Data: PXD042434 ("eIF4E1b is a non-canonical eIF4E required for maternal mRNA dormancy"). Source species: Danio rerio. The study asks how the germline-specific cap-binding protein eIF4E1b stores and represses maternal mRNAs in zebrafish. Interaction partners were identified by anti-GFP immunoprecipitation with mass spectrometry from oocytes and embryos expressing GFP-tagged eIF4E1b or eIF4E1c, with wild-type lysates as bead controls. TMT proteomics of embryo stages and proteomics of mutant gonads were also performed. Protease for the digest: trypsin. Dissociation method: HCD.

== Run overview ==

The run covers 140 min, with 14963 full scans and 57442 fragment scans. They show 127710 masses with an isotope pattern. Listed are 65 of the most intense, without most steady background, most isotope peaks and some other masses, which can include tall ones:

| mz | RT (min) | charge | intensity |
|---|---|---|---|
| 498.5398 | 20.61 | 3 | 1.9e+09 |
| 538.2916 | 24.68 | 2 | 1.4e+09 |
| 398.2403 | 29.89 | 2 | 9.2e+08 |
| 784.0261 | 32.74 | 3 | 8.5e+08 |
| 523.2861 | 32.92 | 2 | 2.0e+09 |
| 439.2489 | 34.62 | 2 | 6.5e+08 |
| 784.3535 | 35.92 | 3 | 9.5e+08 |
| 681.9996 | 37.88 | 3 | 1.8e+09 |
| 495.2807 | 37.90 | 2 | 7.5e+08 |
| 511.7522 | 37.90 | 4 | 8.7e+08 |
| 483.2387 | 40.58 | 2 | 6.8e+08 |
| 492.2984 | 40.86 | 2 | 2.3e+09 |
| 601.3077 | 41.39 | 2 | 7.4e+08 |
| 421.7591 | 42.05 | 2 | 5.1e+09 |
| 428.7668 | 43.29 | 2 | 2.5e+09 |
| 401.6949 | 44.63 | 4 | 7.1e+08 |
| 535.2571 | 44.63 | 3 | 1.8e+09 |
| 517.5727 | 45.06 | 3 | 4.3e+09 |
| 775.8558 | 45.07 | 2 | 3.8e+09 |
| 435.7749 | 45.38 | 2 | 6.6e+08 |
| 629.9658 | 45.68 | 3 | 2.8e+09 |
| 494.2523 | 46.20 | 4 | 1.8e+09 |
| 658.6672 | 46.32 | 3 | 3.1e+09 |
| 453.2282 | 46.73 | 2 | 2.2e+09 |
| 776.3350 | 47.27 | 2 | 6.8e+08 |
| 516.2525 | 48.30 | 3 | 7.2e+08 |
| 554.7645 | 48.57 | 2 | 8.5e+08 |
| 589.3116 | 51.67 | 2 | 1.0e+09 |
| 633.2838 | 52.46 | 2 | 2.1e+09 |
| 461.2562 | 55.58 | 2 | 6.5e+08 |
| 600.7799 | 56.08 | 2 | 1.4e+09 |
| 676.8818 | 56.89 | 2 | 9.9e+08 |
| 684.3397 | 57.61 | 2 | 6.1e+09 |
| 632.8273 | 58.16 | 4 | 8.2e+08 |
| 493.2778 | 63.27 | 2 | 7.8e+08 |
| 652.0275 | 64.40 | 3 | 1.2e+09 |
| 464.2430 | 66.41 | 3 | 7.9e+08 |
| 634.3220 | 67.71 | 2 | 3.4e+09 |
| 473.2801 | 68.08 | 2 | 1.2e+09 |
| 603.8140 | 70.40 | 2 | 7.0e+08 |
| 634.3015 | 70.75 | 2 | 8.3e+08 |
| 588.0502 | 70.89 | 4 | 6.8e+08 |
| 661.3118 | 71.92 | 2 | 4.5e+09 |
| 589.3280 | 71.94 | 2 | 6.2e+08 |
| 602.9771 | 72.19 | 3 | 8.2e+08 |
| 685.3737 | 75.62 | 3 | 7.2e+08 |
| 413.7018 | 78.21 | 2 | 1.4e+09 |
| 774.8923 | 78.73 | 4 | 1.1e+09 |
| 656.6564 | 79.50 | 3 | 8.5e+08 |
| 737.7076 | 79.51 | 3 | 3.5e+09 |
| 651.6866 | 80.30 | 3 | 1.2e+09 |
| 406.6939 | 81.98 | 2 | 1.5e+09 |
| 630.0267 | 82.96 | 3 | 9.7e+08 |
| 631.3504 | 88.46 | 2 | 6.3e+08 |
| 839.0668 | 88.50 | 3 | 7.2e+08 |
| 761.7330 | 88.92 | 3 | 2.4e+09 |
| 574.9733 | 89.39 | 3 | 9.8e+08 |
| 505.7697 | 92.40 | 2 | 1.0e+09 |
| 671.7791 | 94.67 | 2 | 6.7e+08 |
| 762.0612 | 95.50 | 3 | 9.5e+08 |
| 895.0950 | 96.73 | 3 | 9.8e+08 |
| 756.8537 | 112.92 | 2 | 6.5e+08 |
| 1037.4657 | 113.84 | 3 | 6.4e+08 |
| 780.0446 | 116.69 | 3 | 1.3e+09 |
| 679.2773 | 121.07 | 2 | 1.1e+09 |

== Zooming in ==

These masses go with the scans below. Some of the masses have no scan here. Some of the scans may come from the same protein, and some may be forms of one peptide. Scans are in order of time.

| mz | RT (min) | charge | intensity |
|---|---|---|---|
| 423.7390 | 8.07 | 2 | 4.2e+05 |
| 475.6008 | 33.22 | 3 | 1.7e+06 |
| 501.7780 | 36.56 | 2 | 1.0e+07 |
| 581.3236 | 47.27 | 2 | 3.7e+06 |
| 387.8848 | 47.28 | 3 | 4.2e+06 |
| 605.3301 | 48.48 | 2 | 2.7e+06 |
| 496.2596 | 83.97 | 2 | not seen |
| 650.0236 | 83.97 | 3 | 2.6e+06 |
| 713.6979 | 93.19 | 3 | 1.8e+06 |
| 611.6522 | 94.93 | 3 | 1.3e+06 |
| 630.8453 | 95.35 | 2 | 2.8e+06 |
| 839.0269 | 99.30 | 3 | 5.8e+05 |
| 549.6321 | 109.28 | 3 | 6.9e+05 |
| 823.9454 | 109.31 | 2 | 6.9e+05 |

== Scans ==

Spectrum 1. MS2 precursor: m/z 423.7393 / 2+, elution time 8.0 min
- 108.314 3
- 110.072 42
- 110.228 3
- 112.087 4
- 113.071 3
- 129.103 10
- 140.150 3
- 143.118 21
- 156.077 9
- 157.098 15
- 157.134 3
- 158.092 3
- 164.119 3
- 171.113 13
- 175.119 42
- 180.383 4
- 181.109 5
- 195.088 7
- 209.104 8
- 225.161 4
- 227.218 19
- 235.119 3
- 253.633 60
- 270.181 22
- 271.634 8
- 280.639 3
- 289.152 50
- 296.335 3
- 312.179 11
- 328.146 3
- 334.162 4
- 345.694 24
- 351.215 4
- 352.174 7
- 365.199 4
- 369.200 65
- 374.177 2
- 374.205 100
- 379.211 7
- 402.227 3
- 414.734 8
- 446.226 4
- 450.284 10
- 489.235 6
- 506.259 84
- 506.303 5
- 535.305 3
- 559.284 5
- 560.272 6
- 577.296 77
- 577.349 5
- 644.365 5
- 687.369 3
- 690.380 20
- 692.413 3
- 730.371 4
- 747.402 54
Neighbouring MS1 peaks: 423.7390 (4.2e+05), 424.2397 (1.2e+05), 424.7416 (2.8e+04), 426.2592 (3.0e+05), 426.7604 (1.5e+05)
Peak annotations: 175.12 (y1 +R); 312.18 (y2 +H); 369.20 (y3 +G); 506.26 (y4 +H); 253.63 (y4^2); 577.30 (y5 +A); 289.15 (y5^2); 690.38 (y6 +L); 345.69 (y6^2); 747.40 (y7 +G); 374.21 (y7^2); 157.10 (b2 +VG); 270.18 (b3 +L); 535.31 (b6 +AHG); 158.09 (y1-NH3); 352.17 (y3-NH3); 489.24 (y4-NH3); 560.27 (y5-NH3); 280.64 (y5-NH3^2); 730.37 (y7-NH3); 129.10 (a2); 414.73 (precursor-H2O^2); 143.12 (GL-CO internal); 171.11 (GL internal); 181.11 (AH-CO internal); 195.09 (HG internal); 209.10 (AH internal); 379.21 (GLAH internal); 110.07 (imm(H)); 112.09 (imm(R-NH3))
Call: VGLAHGHR (99%)
Protein: ATP-dependent 6-phosphofructokinase (pfklb, A0A0R4ID68)

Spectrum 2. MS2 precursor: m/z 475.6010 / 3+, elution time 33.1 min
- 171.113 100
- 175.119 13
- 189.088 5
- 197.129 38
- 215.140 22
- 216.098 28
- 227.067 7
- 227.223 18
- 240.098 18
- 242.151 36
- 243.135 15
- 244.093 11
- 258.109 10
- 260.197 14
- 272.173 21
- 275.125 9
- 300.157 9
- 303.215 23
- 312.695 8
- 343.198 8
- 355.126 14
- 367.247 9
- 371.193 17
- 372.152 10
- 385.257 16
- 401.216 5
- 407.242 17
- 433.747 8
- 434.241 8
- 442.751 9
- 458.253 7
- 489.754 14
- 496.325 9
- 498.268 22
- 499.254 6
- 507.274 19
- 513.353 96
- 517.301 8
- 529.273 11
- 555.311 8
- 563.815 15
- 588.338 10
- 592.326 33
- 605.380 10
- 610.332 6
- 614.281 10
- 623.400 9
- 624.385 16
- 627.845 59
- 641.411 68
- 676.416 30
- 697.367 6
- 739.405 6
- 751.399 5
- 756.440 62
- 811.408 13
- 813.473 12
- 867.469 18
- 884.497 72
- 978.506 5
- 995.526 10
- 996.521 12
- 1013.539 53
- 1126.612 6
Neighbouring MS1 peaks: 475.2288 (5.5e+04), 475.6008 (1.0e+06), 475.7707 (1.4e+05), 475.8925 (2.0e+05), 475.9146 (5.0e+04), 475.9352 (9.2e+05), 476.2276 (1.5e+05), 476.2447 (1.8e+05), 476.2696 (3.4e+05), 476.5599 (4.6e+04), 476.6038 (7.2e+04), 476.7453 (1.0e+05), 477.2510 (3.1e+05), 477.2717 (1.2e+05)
Peak annotations: 303.22 (y2 +RK); 513.35 (y4 +PI); 641.41 (y5 +Q); 756.44 (y6 +D); 884.50 (y7 +Q); 442.75 (y7^2); 1013.54 (y8 +E); 507.27 (y8^2); 563.82 (y9^2 +L); 592.33 (y10^2 +G); 627.85 (y11^2 +A); 171.11 (b2 +AV); 242.15 (b3 +A); 496.33 (y4-NH3); 624.39 (y5-NH3); 312.70 (y5-NH3^2); 739.41 (y6-NH3); 867.47 (y7-NH3); 433.75 (y7-H2O^2); 434.24 (y7-NH3^2); 995.53 (y8-H2O); 996.52 (y8-NH3); 498.27 (y8-H2O^2); 215.14 (LE-CO internal); 216.10 (QD-CO internal); 240.10 (EQ-H2O internal); 243.14 (LE internal); 244.09 (QD internal); 258.11 (EQ internal); 300.16 (GLE internal); 367.25 (PIR internal); 371.19 (LEQ internal); 372.15 (QDQ internal)
Call: AVAGLEQDQPIRK (99%)
Protein: Zinc finger protein ZPR1 (zpr1, Q7ZTY3)

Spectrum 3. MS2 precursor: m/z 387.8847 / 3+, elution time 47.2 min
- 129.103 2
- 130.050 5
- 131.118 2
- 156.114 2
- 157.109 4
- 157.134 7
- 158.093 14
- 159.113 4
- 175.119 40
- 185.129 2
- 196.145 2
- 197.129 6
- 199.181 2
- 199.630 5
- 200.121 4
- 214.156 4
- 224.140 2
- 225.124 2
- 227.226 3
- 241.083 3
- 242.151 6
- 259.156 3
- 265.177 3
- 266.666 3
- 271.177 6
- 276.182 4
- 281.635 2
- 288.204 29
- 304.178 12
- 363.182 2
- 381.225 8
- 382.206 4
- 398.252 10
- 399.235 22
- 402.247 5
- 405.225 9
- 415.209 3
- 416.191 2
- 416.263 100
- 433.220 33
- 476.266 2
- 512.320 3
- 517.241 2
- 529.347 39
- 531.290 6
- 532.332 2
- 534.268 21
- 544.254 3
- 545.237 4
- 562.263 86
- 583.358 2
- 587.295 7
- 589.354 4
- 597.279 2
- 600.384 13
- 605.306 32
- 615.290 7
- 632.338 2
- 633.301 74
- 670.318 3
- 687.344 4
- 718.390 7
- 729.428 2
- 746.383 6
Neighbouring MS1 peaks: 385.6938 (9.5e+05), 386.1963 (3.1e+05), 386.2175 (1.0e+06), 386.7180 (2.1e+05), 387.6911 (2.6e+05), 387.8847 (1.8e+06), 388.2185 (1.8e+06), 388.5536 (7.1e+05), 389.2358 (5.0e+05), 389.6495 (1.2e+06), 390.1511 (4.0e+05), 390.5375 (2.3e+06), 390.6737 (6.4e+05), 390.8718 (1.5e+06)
Peak annotations: 175.12 (y1 +R); 288.20 (y2 +L); 416.26 (y3 +Q); 529.35 (y4 +I); 265.18 (y4^2); 600.38 (y5 +A); 729.43 (y6 +E); 304.18 (b2 +RF); 433.22 (b3 +E); 562.26 (b4 +E); 281.64 (b4^2); 633.30 (b5 +A); 746.38 (b6 +I); 157.11 (y1-H2O); 158.09 (y1-NH3); 271.18 (y2-NH3); 398.25 (y3-H2O); 399.24 (y3-NH3); 200.12 (y3-NH3^2); 512.32 (y4-NH3); 583.36 (y5-NH3); 415.21 (b3-H2O); 416.19 (b3-NH3); 544.25 (b4-H2O); 545.24 (b4-NH3); 615.29 (b5-H2O); 276.18 (a2); 405.23 (a3); 534.27 (a4); 605.31 (a5); 718.39 (a6); 382.21 (precursor-NH3^3); 157.13 (AI-CO internal); 185.13 (AI internal); 214.16 (IQ-CO internal); 242.15 (IQ internal)
Call: RFEEAIQLR (99%)
Protein: ATP-dependent 6-phosphofructokinase (pfklb, A0A0R4ID68)

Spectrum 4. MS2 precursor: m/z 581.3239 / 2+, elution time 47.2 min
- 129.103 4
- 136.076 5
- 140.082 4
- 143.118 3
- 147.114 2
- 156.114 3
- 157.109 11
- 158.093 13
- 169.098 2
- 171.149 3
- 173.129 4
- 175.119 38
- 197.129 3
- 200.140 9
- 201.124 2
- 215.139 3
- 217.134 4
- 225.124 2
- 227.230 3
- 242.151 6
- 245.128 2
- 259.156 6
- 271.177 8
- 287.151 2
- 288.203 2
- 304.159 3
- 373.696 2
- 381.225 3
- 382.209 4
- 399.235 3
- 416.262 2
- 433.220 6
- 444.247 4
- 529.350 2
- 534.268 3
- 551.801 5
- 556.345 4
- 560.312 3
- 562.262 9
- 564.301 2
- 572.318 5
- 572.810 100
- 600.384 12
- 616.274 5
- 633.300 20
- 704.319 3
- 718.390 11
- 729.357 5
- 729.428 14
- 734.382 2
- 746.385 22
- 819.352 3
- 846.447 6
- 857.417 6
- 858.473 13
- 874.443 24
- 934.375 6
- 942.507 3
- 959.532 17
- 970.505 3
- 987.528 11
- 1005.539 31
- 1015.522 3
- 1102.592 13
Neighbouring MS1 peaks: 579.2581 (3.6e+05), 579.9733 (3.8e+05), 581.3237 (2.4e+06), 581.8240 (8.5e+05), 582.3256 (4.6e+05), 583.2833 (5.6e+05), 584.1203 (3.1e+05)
The same neutral mass as scan 3, at another charge and at about the same time. The peaks in common include that scan's b5, b6, y1, y2, y3, y4, y5 and y6.
Peak annotations: 175.12 (y1 +R); 288.20 (y2 +L); 416.26 (y3 +Q); 529.35 (y4 +I); 600.38 (y5 +A); 729.43 (y6 +E); 858.47 (y7 +E); 1005.54 (y8 +F); 433.22 (b3 +RFE); 562.26 (b4 +E); 633.30 (b5 +A); 746.39 (b6 +I); 373.70 (b6^2); 874.44 (b7 +Q); 987.53 (b8 +L); 157.11 (y1-H2O); 158.09 (y1-NH3); 271.18 (y2-NH3); 399.24 (y3-NH3); 287.15 (b2-NH3); 616.27 (b5-NH3); 729.36 (b6-NH3); 857.42 (b7-NH3); 970.51 (b8-NH3); 534.27 (a4); 718.39 (a6); 846.45 (a7); 959.53 (a8); 572.32 (precursor-H2O^2); 572.81 (precursor-NH3^2); 242.15 (IQ internal)
Call: RFEEAIQLR (99%)
Protein: ATP-dependent 6-phosphofructokinase (pfklb, A0A0R4ID68)

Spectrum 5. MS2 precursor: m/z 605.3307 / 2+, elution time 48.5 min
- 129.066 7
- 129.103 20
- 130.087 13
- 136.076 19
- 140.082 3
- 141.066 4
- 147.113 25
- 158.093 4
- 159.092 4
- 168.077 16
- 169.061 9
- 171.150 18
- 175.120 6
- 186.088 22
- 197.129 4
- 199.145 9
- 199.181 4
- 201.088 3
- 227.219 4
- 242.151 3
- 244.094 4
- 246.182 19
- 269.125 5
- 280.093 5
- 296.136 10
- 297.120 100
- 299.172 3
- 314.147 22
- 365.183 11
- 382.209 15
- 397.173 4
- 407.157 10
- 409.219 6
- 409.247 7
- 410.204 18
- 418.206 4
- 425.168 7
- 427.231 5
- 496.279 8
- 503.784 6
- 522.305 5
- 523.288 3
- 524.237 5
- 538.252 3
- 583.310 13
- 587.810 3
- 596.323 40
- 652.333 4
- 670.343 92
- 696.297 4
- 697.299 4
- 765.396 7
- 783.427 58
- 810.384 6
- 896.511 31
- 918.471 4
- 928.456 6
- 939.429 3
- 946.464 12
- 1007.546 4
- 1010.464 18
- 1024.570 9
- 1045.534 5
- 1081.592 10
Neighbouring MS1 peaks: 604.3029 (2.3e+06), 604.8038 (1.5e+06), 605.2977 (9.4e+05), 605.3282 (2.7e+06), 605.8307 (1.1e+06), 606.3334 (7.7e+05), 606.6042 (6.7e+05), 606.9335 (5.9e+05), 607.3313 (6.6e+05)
Peak annotations: 147.11 (y1 +K); 246.18 (y2 +V); 409.25 (y3 +Y); 496.28 (y4 +S); 583.31 (y5 +S); 670.34 (y6 +S); 783.43 (y7 +I); 896.51 (y8 +L); 1024.57 (y9 +Q); 1081.59 (y10 +G); 186.09 (b2 +QG); 314.15 (b3 +Q); 427.23 (b4 +L); 129.10 (y1-H2O); 130.09 (y1-NH3); 652.33 (y6-H2O); 1007.55 (y9-NH3); 503.78 (y9-H2O^2); 168.08 (b2-H2O); 169.06 (b2-NH3); 296.14 (b3-H2O); 297.12 (b3-NH3); 409.22 (b4-H2O); 410.20 (b4-NH3); 522.31 (b5-H2O); 523.29 (b5-NH3); 946.46 (b9-H2O); 1045.53 (b10-H2O); 158.09 (a2); 596.32 (precursor-H2O^2); 242.15 (QL internal); 299.17 (GQL internal); 425.17 (SSSY internal); 136.08 (imm(Y))
Call: QGQLISSSYVK (99%)
Protein: ATP-dependent 6-phosphofructokinase (pfklb, A0A0R4ID68)

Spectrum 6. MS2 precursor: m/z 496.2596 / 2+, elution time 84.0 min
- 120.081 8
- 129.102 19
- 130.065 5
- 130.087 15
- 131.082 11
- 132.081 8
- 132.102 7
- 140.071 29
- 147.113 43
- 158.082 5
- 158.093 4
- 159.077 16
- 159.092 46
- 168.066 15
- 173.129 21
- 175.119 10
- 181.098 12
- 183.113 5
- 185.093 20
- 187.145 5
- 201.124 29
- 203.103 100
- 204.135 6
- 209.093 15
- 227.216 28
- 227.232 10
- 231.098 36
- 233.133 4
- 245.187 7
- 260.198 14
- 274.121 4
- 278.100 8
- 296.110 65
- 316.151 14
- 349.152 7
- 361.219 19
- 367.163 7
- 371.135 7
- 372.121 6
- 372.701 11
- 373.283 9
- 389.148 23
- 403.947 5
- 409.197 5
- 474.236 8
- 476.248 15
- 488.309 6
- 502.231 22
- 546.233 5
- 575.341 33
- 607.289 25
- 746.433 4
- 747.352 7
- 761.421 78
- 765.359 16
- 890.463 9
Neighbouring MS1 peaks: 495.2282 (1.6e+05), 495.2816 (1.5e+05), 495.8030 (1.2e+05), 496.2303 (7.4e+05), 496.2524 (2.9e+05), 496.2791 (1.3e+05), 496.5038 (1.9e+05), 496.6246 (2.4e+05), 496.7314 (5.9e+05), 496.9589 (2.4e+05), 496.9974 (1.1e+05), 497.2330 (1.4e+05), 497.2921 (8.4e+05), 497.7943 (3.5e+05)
Peak annotations: 147.11 (y1 +K); 260.20 (y2 +L); 373.28 (y3 +L); 488.31 (y4 +D); 575.34 (y5 +S); 761.42 (y6 +W); 890.46 (y7 +E); 231.10 (b2 +TE); 129.10 (y1-H2O); 130.09 (y1-NH3); 372.70 (y6-NH3^2); 203.10 (a2); 274.12 (WS internal); 316.15 (SDL internal); 371.14 (WSD-H2O internal); 389.15 (WSD internal); 502.23 (WSDL internal); 159.09 (imm(W))
Call: TEWSDLLK (99%)
Protein: a variant or close relative of ATP-dependent 6-phosphofructokinase (pfklb, A0A0R4ID68)

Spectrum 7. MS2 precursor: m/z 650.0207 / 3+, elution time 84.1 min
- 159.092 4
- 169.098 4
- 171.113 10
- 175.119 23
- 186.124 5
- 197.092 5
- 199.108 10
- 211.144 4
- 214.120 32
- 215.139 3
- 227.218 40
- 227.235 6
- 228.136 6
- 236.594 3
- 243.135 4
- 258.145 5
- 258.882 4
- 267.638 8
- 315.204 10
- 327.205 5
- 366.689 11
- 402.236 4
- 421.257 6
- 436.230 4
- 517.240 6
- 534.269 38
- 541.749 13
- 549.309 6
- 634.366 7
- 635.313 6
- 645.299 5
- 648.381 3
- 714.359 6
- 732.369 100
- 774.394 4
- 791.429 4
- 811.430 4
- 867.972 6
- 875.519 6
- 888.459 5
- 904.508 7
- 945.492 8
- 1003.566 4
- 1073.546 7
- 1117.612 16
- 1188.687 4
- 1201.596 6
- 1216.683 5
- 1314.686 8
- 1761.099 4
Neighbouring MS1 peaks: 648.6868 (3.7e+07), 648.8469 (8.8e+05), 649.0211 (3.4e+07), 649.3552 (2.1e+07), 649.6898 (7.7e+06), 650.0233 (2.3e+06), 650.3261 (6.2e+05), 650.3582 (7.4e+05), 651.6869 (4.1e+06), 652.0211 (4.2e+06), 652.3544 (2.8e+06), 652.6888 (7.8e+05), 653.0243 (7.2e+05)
Peak annotations: 175.12 (y1 +R); 534.27 (y4 +PFD); 267.64 (y4^2); 635.31 (y5 +T); 732.37 (y6 +P); 366.69 (y6^2); 888.46 (y8 +GV); 945.49 (y9 +G); 1073.55 (y10 +Q); 1201.60 (y11 +Q); 1314.69 (y12 +L); 811.43 (y15^2 +LGH); 867.97 (y16^2 +I); 214.12 (b2 +VN); 327.21 (b3 +I); 634.37 (b6 +LGH); 875.52 (b8 +LQ); 1003.57 (b9 +Q); 1117.61 (b11 +GG); 1216.68 (b12 +V); 517.24 (y4-NH3); 714.36 (y6-H2O); 197.09 (b2-NH3); 186.12 (a2); 1188.69 (a12); 171.11 (LG internal); 199.11 (PT internal); 228.14 (NI internal); 421.26 (ILGH internal); 436.23 (GHLQ internal)
Call: VNILGHLQQGGVPTPFDR (99%)
Protein: a variant or close relative of ATP-dependent 6-phosphofructokinase (pfklb, A0A0R4ID68)

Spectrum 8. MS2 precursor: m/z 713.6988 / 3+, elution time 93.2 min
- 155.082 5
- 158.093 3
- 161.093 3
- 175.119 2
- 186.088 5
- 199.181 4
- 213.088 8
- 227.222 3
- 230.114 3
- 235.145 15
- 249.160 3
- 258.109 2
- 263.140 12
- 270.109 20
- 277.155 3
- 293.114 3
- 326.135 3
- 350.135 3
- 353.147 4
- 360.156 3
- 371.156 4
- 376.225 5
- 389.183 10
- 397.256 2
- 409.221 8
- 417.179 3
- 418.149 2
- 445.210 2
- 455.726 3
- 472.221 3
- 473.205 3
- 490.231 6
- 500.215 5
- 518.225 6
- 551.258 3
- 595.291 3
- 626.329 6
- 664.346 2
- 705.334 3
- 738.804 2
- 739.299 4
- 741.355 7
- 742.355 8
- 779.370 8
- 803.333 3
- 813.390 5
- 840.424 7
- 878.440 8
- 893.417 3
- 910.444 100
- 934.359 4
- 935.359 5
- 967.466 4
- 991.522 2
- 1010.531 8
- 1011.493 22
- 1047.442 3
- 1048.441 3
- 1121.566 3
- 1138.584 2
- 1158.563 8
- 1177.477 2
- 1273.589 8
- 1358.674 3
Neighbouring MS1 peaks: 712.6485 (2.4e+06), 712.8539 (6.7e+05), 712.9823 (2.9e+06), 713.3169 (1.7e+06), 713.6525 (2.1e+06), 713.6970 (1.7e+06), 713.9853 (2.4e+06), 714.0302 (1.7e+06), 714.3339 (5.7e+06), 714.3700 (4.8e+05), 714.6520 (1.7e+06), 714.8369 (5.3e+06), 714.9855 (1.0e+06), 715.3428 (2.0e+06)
Peak annotations: 397.26 (y3 +HIK); 626.33 (y6 +GGD); 741.36 (y7 +D); 840.42 (y8 +V); 1010.53 (y10 +GL); 1138.58 (y11 +Q); 1358.67 (y13 +GY); 263.14 (b2 +VY); 376.23 (b3 +L); 1121.57 (y11-NH3); 235.15 (a2); 350.14 (YEG internal)
Call: VYLIYEGYQGLVDGGDHIK (99%)
Protein: ATP-dependent 6-phosphofructokinase (pfklb, A0A0R4ID68)

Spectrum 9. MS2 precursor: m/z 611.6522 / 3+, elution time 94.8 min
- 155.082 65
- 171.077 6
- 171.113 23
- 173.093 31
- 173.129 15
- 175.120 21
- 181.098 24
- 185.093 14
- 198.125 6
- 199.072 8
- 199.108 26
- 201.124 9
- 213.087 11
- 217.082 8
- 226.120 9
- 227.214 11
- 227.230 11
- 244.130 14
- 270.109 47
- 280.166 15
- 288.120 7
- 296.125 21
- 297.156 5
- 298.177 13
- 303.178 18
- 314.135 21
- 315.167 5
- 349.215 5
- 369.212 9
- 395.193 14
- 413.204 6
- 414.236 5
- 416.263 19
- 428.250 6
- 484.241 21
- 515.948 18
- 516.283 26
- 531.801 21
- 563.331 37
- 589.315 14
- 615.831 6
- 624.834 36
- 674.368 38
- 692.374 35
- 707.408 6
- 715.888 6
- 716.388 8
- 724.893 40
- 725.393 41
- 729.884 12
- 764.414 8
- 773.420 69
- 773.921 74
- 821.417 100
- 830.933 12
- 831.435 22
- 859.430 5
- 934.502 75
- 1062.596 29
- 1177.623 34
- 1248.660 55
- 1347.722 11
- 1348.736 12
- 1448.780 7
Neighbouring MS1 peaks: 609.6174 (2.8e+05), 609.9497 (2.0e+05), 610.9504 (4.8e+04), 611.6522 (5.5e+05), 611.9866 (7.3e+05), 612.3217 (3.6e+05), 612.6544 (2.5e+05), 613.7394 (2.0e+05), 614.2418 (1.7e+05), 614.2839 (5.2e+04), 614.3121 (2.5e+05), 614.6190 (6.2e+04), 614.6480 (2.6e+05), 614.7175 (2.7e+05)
Peak annotations: 175.12 (y1 +R); 303.18 (y2 +Q); 416.26 (y3 +I); 563.33 (y4 +F); 692.37 (y5 +E); 821.42 (y6 +E); 934.50 (y7 +I); 1062.60 (y8 +K); 531.80 (y8^2); 1177.62 (y9 +D); 589.32 (y9^2); 1248.66 (y10 +A); 624.83 (y10^2); 1347.72 (y11 +V); 674.37 (y11^2); 1448.78 (y12 +T); 724.89 (y12^2); 773.42 (y13^2 +P); 515.95 (y13^3); 830.93 (y14^2 +D); 173.09 (b2 +AT); 288.12 (b3 +D); 615.83 (y10-H2O^2); 715.89 (y12-H2O^2); 764.41 (y13-H2O^2); 155.08 (b2-H2O); 270.11 (b3-H2O); 171.11 (VA internal); 173.13 (TV-CO internal); 181.10 (PT-H2O internal); 185.09 (DP-CO internal); 199.07 (TD-H2O internal); 199.11 (PT internal); 201.12 (TV internal); 213.09 (DP internal); 217.08 (TD internal); 244.13 (DK internal); 280.17 (PTV-H2O internal); 296.13 (TDP-H2O internal); 298.18 (PTV internal); 314.14 (TDP internal); 315.17 (ADK internal); 369.21 (PTVA internal); 413.20 (DPTV internal); 414.24 (VADK internal); 428.25 (ADKI internal); 484.24 (PTVAD internal); 516.28 (y13^3+i); 716.39 (y12-H2O^2+i); 725.39 (y12^2+i); 773.92 (y13^2+i); 831.44 (y14^2+i); 1348.74 (y11+i)
Call: ATDPTVADKIEEFIQR (99%)
Protein: Zinc finger protein ZPR1 (zpr1, Q7ZTY3)

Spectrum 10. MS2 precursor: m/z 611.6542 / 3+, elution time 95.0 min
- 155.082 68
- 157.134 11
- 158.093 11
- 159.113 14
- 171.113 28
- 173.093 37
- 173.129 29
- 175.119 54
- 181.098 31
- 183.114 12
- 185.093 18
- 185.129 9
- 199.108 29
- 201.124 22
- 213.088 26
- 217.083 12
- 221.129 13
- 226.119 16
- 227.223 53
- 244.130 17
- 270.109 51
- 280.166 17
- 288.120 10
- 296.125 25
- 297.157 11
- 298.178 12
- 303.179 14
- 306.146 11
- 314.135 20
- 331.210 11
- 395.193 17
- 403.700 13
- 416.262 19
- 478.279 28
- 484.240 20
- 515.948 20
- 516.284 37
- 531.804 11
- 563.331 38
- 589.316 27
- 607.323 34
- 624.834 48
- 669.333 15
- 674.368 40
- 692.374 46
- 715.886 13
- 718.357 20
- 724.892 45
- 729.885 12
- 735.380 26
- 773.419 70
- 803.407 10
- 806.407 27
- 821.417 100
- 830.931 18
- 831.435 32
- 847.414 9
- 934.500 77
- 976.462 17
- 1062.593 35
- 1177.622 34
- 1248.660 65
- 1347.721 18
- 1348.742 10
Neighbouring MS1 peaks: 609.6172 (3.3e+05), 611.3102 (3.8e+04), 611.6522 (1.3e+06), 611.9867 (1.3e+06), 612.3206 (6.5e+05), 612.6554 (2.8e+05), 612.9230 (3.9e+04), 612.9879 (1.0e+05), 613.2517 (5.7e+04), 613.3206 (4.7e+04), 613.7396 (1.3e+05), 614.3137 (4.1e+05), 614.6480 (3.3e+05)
The same precursor as scan 9 and at about the same time. Shared peaks include that scan's y10, y10^2, y11, y11^2, y12^2, y13^2, y13^3 and y14^2.
Peak annotations: 175.12 (y1 +R); 303.18 (y2 +Q); 416.26 (y3 +I); 563.33 (y4 +F); 692.37 (y5 +E); 821.42 (y6 +E); 934.50 (y7 +I); 1062.59 (y8 +K); 531.80 (y8^2); 1177.62 (y9 +D); 589.32 (y9^2); 1248.66 (y10 +A); 624.83 (y10^2); 1347.72 (y11 +V); 674.37 (y11^2); 724.89 (y12^2 +T); 773.42 (y13^2 +P); 515.95 (y13^3); 830.93 (y14^2 +D); 173.09 (b2 +AT); 288.12 (b3 +D); 158.09 (y1-NH3); 803.41 (y6-H2O); 715.89 (y12-H2O^2); 155.08 (b2-H2O); 270.11 (b3-H2O); 171.11 (VA internal); 173.13 (TV-CO internal); 181.10 (PT-H2O internal); 183.11 (TV-H2O internal); 185.09 (DP-CO internal); 199.11 (PT internal); 201.12 (TV internal); 213.09 (DP internal); 217.08 (TD internal); 244.13 (DK internal); 280.17 (PTV-H2O internal); 296.13 (TDP-H2O internal); 298.18 (PTV internal); 314.14 (TDP internal); 484.24 (PTVAD internal); 516.28 (y13^3+i); 831.44 (y14^2+i)
Call: ATDPTVADKIEEFIQR (99%)
Protein: Zinc finger protein ZPR1 (zpr1, Q7ZTY3)

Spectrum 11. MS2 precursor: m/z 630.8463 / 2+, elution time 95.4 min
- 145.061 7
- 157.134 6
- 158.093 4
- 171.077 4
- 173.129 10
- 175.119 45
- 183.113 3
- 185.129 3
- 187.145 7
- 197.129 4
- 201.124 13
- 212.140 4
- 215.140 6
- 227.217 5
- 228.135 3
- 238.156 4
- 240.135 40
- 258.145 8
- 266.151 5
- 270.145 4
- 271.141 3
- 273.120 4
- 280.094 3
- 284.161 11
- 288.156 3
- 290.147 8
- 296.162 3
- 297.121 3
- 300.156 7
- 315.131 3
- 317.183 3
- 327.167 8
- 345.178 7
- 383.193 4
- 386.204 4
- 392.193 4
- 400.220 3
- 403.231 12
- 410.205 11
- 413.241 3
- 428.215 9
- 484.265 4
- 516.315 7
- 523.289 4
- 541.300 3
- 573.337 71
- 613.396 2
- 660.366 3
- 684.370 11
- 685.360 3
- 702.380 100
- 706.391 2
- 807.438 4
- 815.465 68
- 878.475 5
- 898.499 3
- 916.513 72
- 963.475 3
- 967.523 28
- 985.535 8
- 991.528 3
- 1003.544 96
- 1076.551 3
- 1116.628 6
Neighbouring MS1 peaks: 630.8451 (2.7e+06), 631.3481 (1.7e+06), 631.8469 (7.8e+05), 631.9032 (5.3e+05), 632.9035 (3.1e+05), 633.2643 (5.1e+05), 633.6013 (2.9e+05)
Peak annotations: 175.12 (y1 +R); 290.15 (y2 +D); 403.23 (y3 +L); 516.32 (y4 +L); 573.34 (y5 +G); 702.38 (y6 +E); 815.47 (y7 +I); 916.51 (y8 +T); 1003.54 (y9 +S); 1116.63 (y10 +L); 145.06 (b2 +GS); 258.15 (b3 +L); 345.18 (b4 +S); 158.09 (y1-NH3); 273.12 (y2-NH3); 386.20 (y3-NH3); 684.37 (y6-H2O); 685.36 (y6-NH3); 898.50 (y8-H2O); 985.54 (y9-H2O); 240.14 (b3-H2O); 327.17 (b4-H2O); 428.22 (b5-H2O); 541.30 (b6-H2O); 317.18 (a4); 173.13 (SL-CO internal); 183.11 (SL-H2O internal); 187.15 (TI-CO internal); 197.13 (TI-H2O internal); 201.12 (SL internal); 215.14 (TI internal); 270.15 (SLS-H2O internal); 288.16 (SLS internal); 300.16 (IEG internal); 413.24 (IEGL internal)
Call: GSLSTIEGLLDR (99%)
Protein: Zinc finger protein ZPR1 (zpr1, Q7ZTY3)

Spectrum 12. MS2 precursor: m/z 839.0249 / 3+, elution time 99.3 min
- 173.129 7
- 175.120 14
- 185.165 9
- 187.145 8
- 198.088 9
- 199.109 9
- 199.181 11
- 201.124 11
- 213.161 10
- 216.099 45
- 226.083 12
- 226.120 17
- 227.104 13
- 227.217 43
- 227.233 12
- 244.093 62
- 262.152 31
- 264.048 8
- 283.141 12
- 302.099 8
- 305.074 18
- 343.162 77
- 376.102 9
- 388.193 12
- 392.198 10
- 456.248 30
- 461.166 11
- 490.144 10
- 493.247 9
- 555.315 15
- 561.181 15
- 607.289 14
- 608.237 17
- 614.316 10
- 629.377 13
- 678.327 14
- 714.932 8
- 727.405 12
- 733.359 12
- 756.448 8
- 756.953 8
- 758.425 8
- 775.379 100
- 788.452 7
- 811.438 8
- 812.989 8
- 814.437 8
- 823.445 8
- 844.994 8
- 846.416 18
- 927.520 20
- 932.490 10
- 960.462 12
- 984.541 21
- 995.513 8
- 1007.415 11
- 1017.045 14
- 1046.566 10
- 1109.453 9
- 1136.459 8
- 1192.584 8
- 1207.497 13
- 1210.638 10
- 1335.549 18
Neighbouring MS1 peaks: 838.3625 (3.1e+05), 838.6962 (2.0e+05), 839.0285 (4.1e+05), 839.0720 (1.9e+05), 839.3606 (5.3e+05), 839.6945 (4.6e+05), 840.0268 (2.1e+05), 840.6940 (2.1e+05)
Peak annotations: 392.20 (y3 +NMK); 493.25 (y4 +T); 607.29 (y5 +N); 678.33 (y6 +A); 775.38 (y7 +P); 388.19 (y7^2); 846.42 (y8 +A); 960.46 (y9 +N); 1109.45 (y10 +C[+45.9877]); 1335.55 (y12 +PE); 244.09 (b2 +NE); 343.16 (b3 +V); 456.25 (b4 +L); 555.32 (b5 +V); 226.08 (b2-H2O); 216.10 (a2); 185.17 (VL-CO internal); 199.11 (PE-CO internal); 213.16 (VL internal); 227.10 (PE internal); 264.05 (NC[+45.9877] internal); 283.14 (NAP internal); 376.10 (C[+45.9877]PE internal); 490.14 (NC[+45.9877]PE internal); 561.18 (PEC[+45.9877]NA internal)
Call: NEVLVFNTNC[+45.9877]PEC[+45.9877]NAPANTNMK (90%)
Protein: Zinc finger protein ZPR1 (zpr1, Q7ZTY3)

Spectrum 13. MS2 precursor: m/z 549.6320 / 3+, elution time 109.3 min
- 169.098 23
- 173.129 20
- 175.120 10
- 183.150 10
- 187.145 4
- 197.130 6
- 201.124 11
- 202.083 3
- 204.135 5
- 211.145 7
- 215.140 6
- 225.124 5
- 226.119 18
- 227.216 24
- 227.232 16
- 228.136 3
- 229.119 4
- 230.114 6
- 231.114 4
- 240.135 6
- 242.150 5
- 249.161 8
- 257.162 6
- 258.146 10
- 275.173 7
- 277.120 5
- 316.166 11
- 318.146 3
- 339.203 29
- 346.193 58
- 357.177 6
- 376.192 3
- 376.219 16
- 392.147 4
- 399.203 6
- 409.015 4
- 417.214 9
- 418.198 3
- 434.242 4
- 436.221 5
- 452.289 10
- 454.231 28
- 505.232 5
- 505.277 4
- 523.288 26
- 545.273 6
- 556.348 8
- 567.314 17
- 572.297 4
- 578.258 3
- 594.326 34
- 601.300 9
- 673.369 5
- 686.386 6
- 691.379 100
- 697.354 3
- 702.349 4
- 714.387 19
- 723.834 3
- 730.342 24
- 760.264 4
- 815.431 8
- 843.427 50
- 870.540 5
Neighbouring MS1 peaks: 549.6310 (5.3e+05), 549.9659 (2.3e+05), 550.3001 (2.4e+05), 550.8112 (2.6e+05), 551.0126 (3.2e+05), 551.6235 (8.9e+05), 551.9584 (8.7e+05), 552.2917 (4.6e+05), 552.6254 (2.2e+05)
Peak annotations: 275.17 (y2 +QK); 376.22 (y3 +T); 523.29 (y4 +F); 594.33 (y5 +A); 691.38 (y6 +P); 346.19 (y6^2); 211.15 (b2 +IP); 339.20 (b3 +Q); 452.29 (b4 +L); 567.31 (b5 +D); 714.39 (b6 +F); 843.43 (b7 +E); 257.16 (y2-H2O); 258.15 (y2-NH3); 505.28 (y4-H2O); 673.37 (y6-H2O); 697.35 (b6-NH3); 183.15 (a2); 686.39 (a6); 815.43 (a7); 169.10 (PA internal); 201.12 (LD-CO internal); 226.12 (PQ internal); 229.12 (LD internal); 230.11 (TQ internal); 242.15 (QL internal); 277.12 (FE internal); 316.17 (PAF internal); 357.18 (QLD internal); 392.15 (DFE internal); 417.21 (PAFT internal); 454.23 (PQLD internal); 505.23 (LDFE internal); 545.27 (PAFTQ internal); 601.30 (PQLDF internal); 730.34 (PQLDFE internal)
Call: IPQLDFEIPAFTQK (99%)
Protein: Zinc finger protein ZPR1 (zpr1, Q7ZTY3)

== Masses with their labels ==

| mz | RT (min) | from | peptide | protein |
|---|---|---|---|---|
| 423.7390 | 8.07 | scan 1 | VGLAHGHR | pfklb |
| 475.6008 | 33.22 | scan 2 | AVAGLEQDQPIRK | zpr1 |
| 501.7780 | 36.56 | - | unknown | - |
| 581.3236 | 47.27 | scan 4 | RFEEAIQLR | pfklb |
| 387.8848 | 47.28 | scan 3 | RFEEAIQLR | pfklb |
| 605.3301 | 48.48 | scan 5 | QGQLISSSYVK | pfklb |
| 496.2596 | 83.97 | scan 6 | TEWSDLLK | a variant or close relative of pfklb |
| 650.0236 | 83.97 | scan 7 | VNILGHLQQGGVPTPFDR | a variant or close relative of pfklb |
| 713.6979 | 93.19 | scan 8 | VYLIYEGYQGLVDGGDHIK | pfklb |
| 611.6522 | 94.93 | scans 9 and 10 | ATDPTVADKIEEFIQR | zpr1 |
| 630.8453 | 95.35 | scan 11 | GSLSTIEGLLDR | zpr1 |
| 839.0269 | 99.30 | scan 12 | NEVLVFNTNC[+45.9877]PEC[+45.9877]NAPANTNMK | zpr1 |
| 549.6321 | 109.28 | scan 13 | IPQLDFEIPAFTQK | zpr1 |
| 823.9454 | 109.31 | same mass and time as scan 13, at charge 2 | IPQLDFEIPAFTQK | zpr1 |

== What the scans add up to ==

- Scans 1, 3, 4, 5, 6, 7 and 8: 6 peptides of ATP-dependent 6-phosphofructokinase (pfklb, A0A0R4ID68) or of its close relatives.
- Scans 2, 9, 10, 11, 12 and 13: 5 peptides of Zinc finger protein ZPR1 (zpr1, Q7ZTY3). These scans cover residues 109-163 and 236-257 of its 441 residues.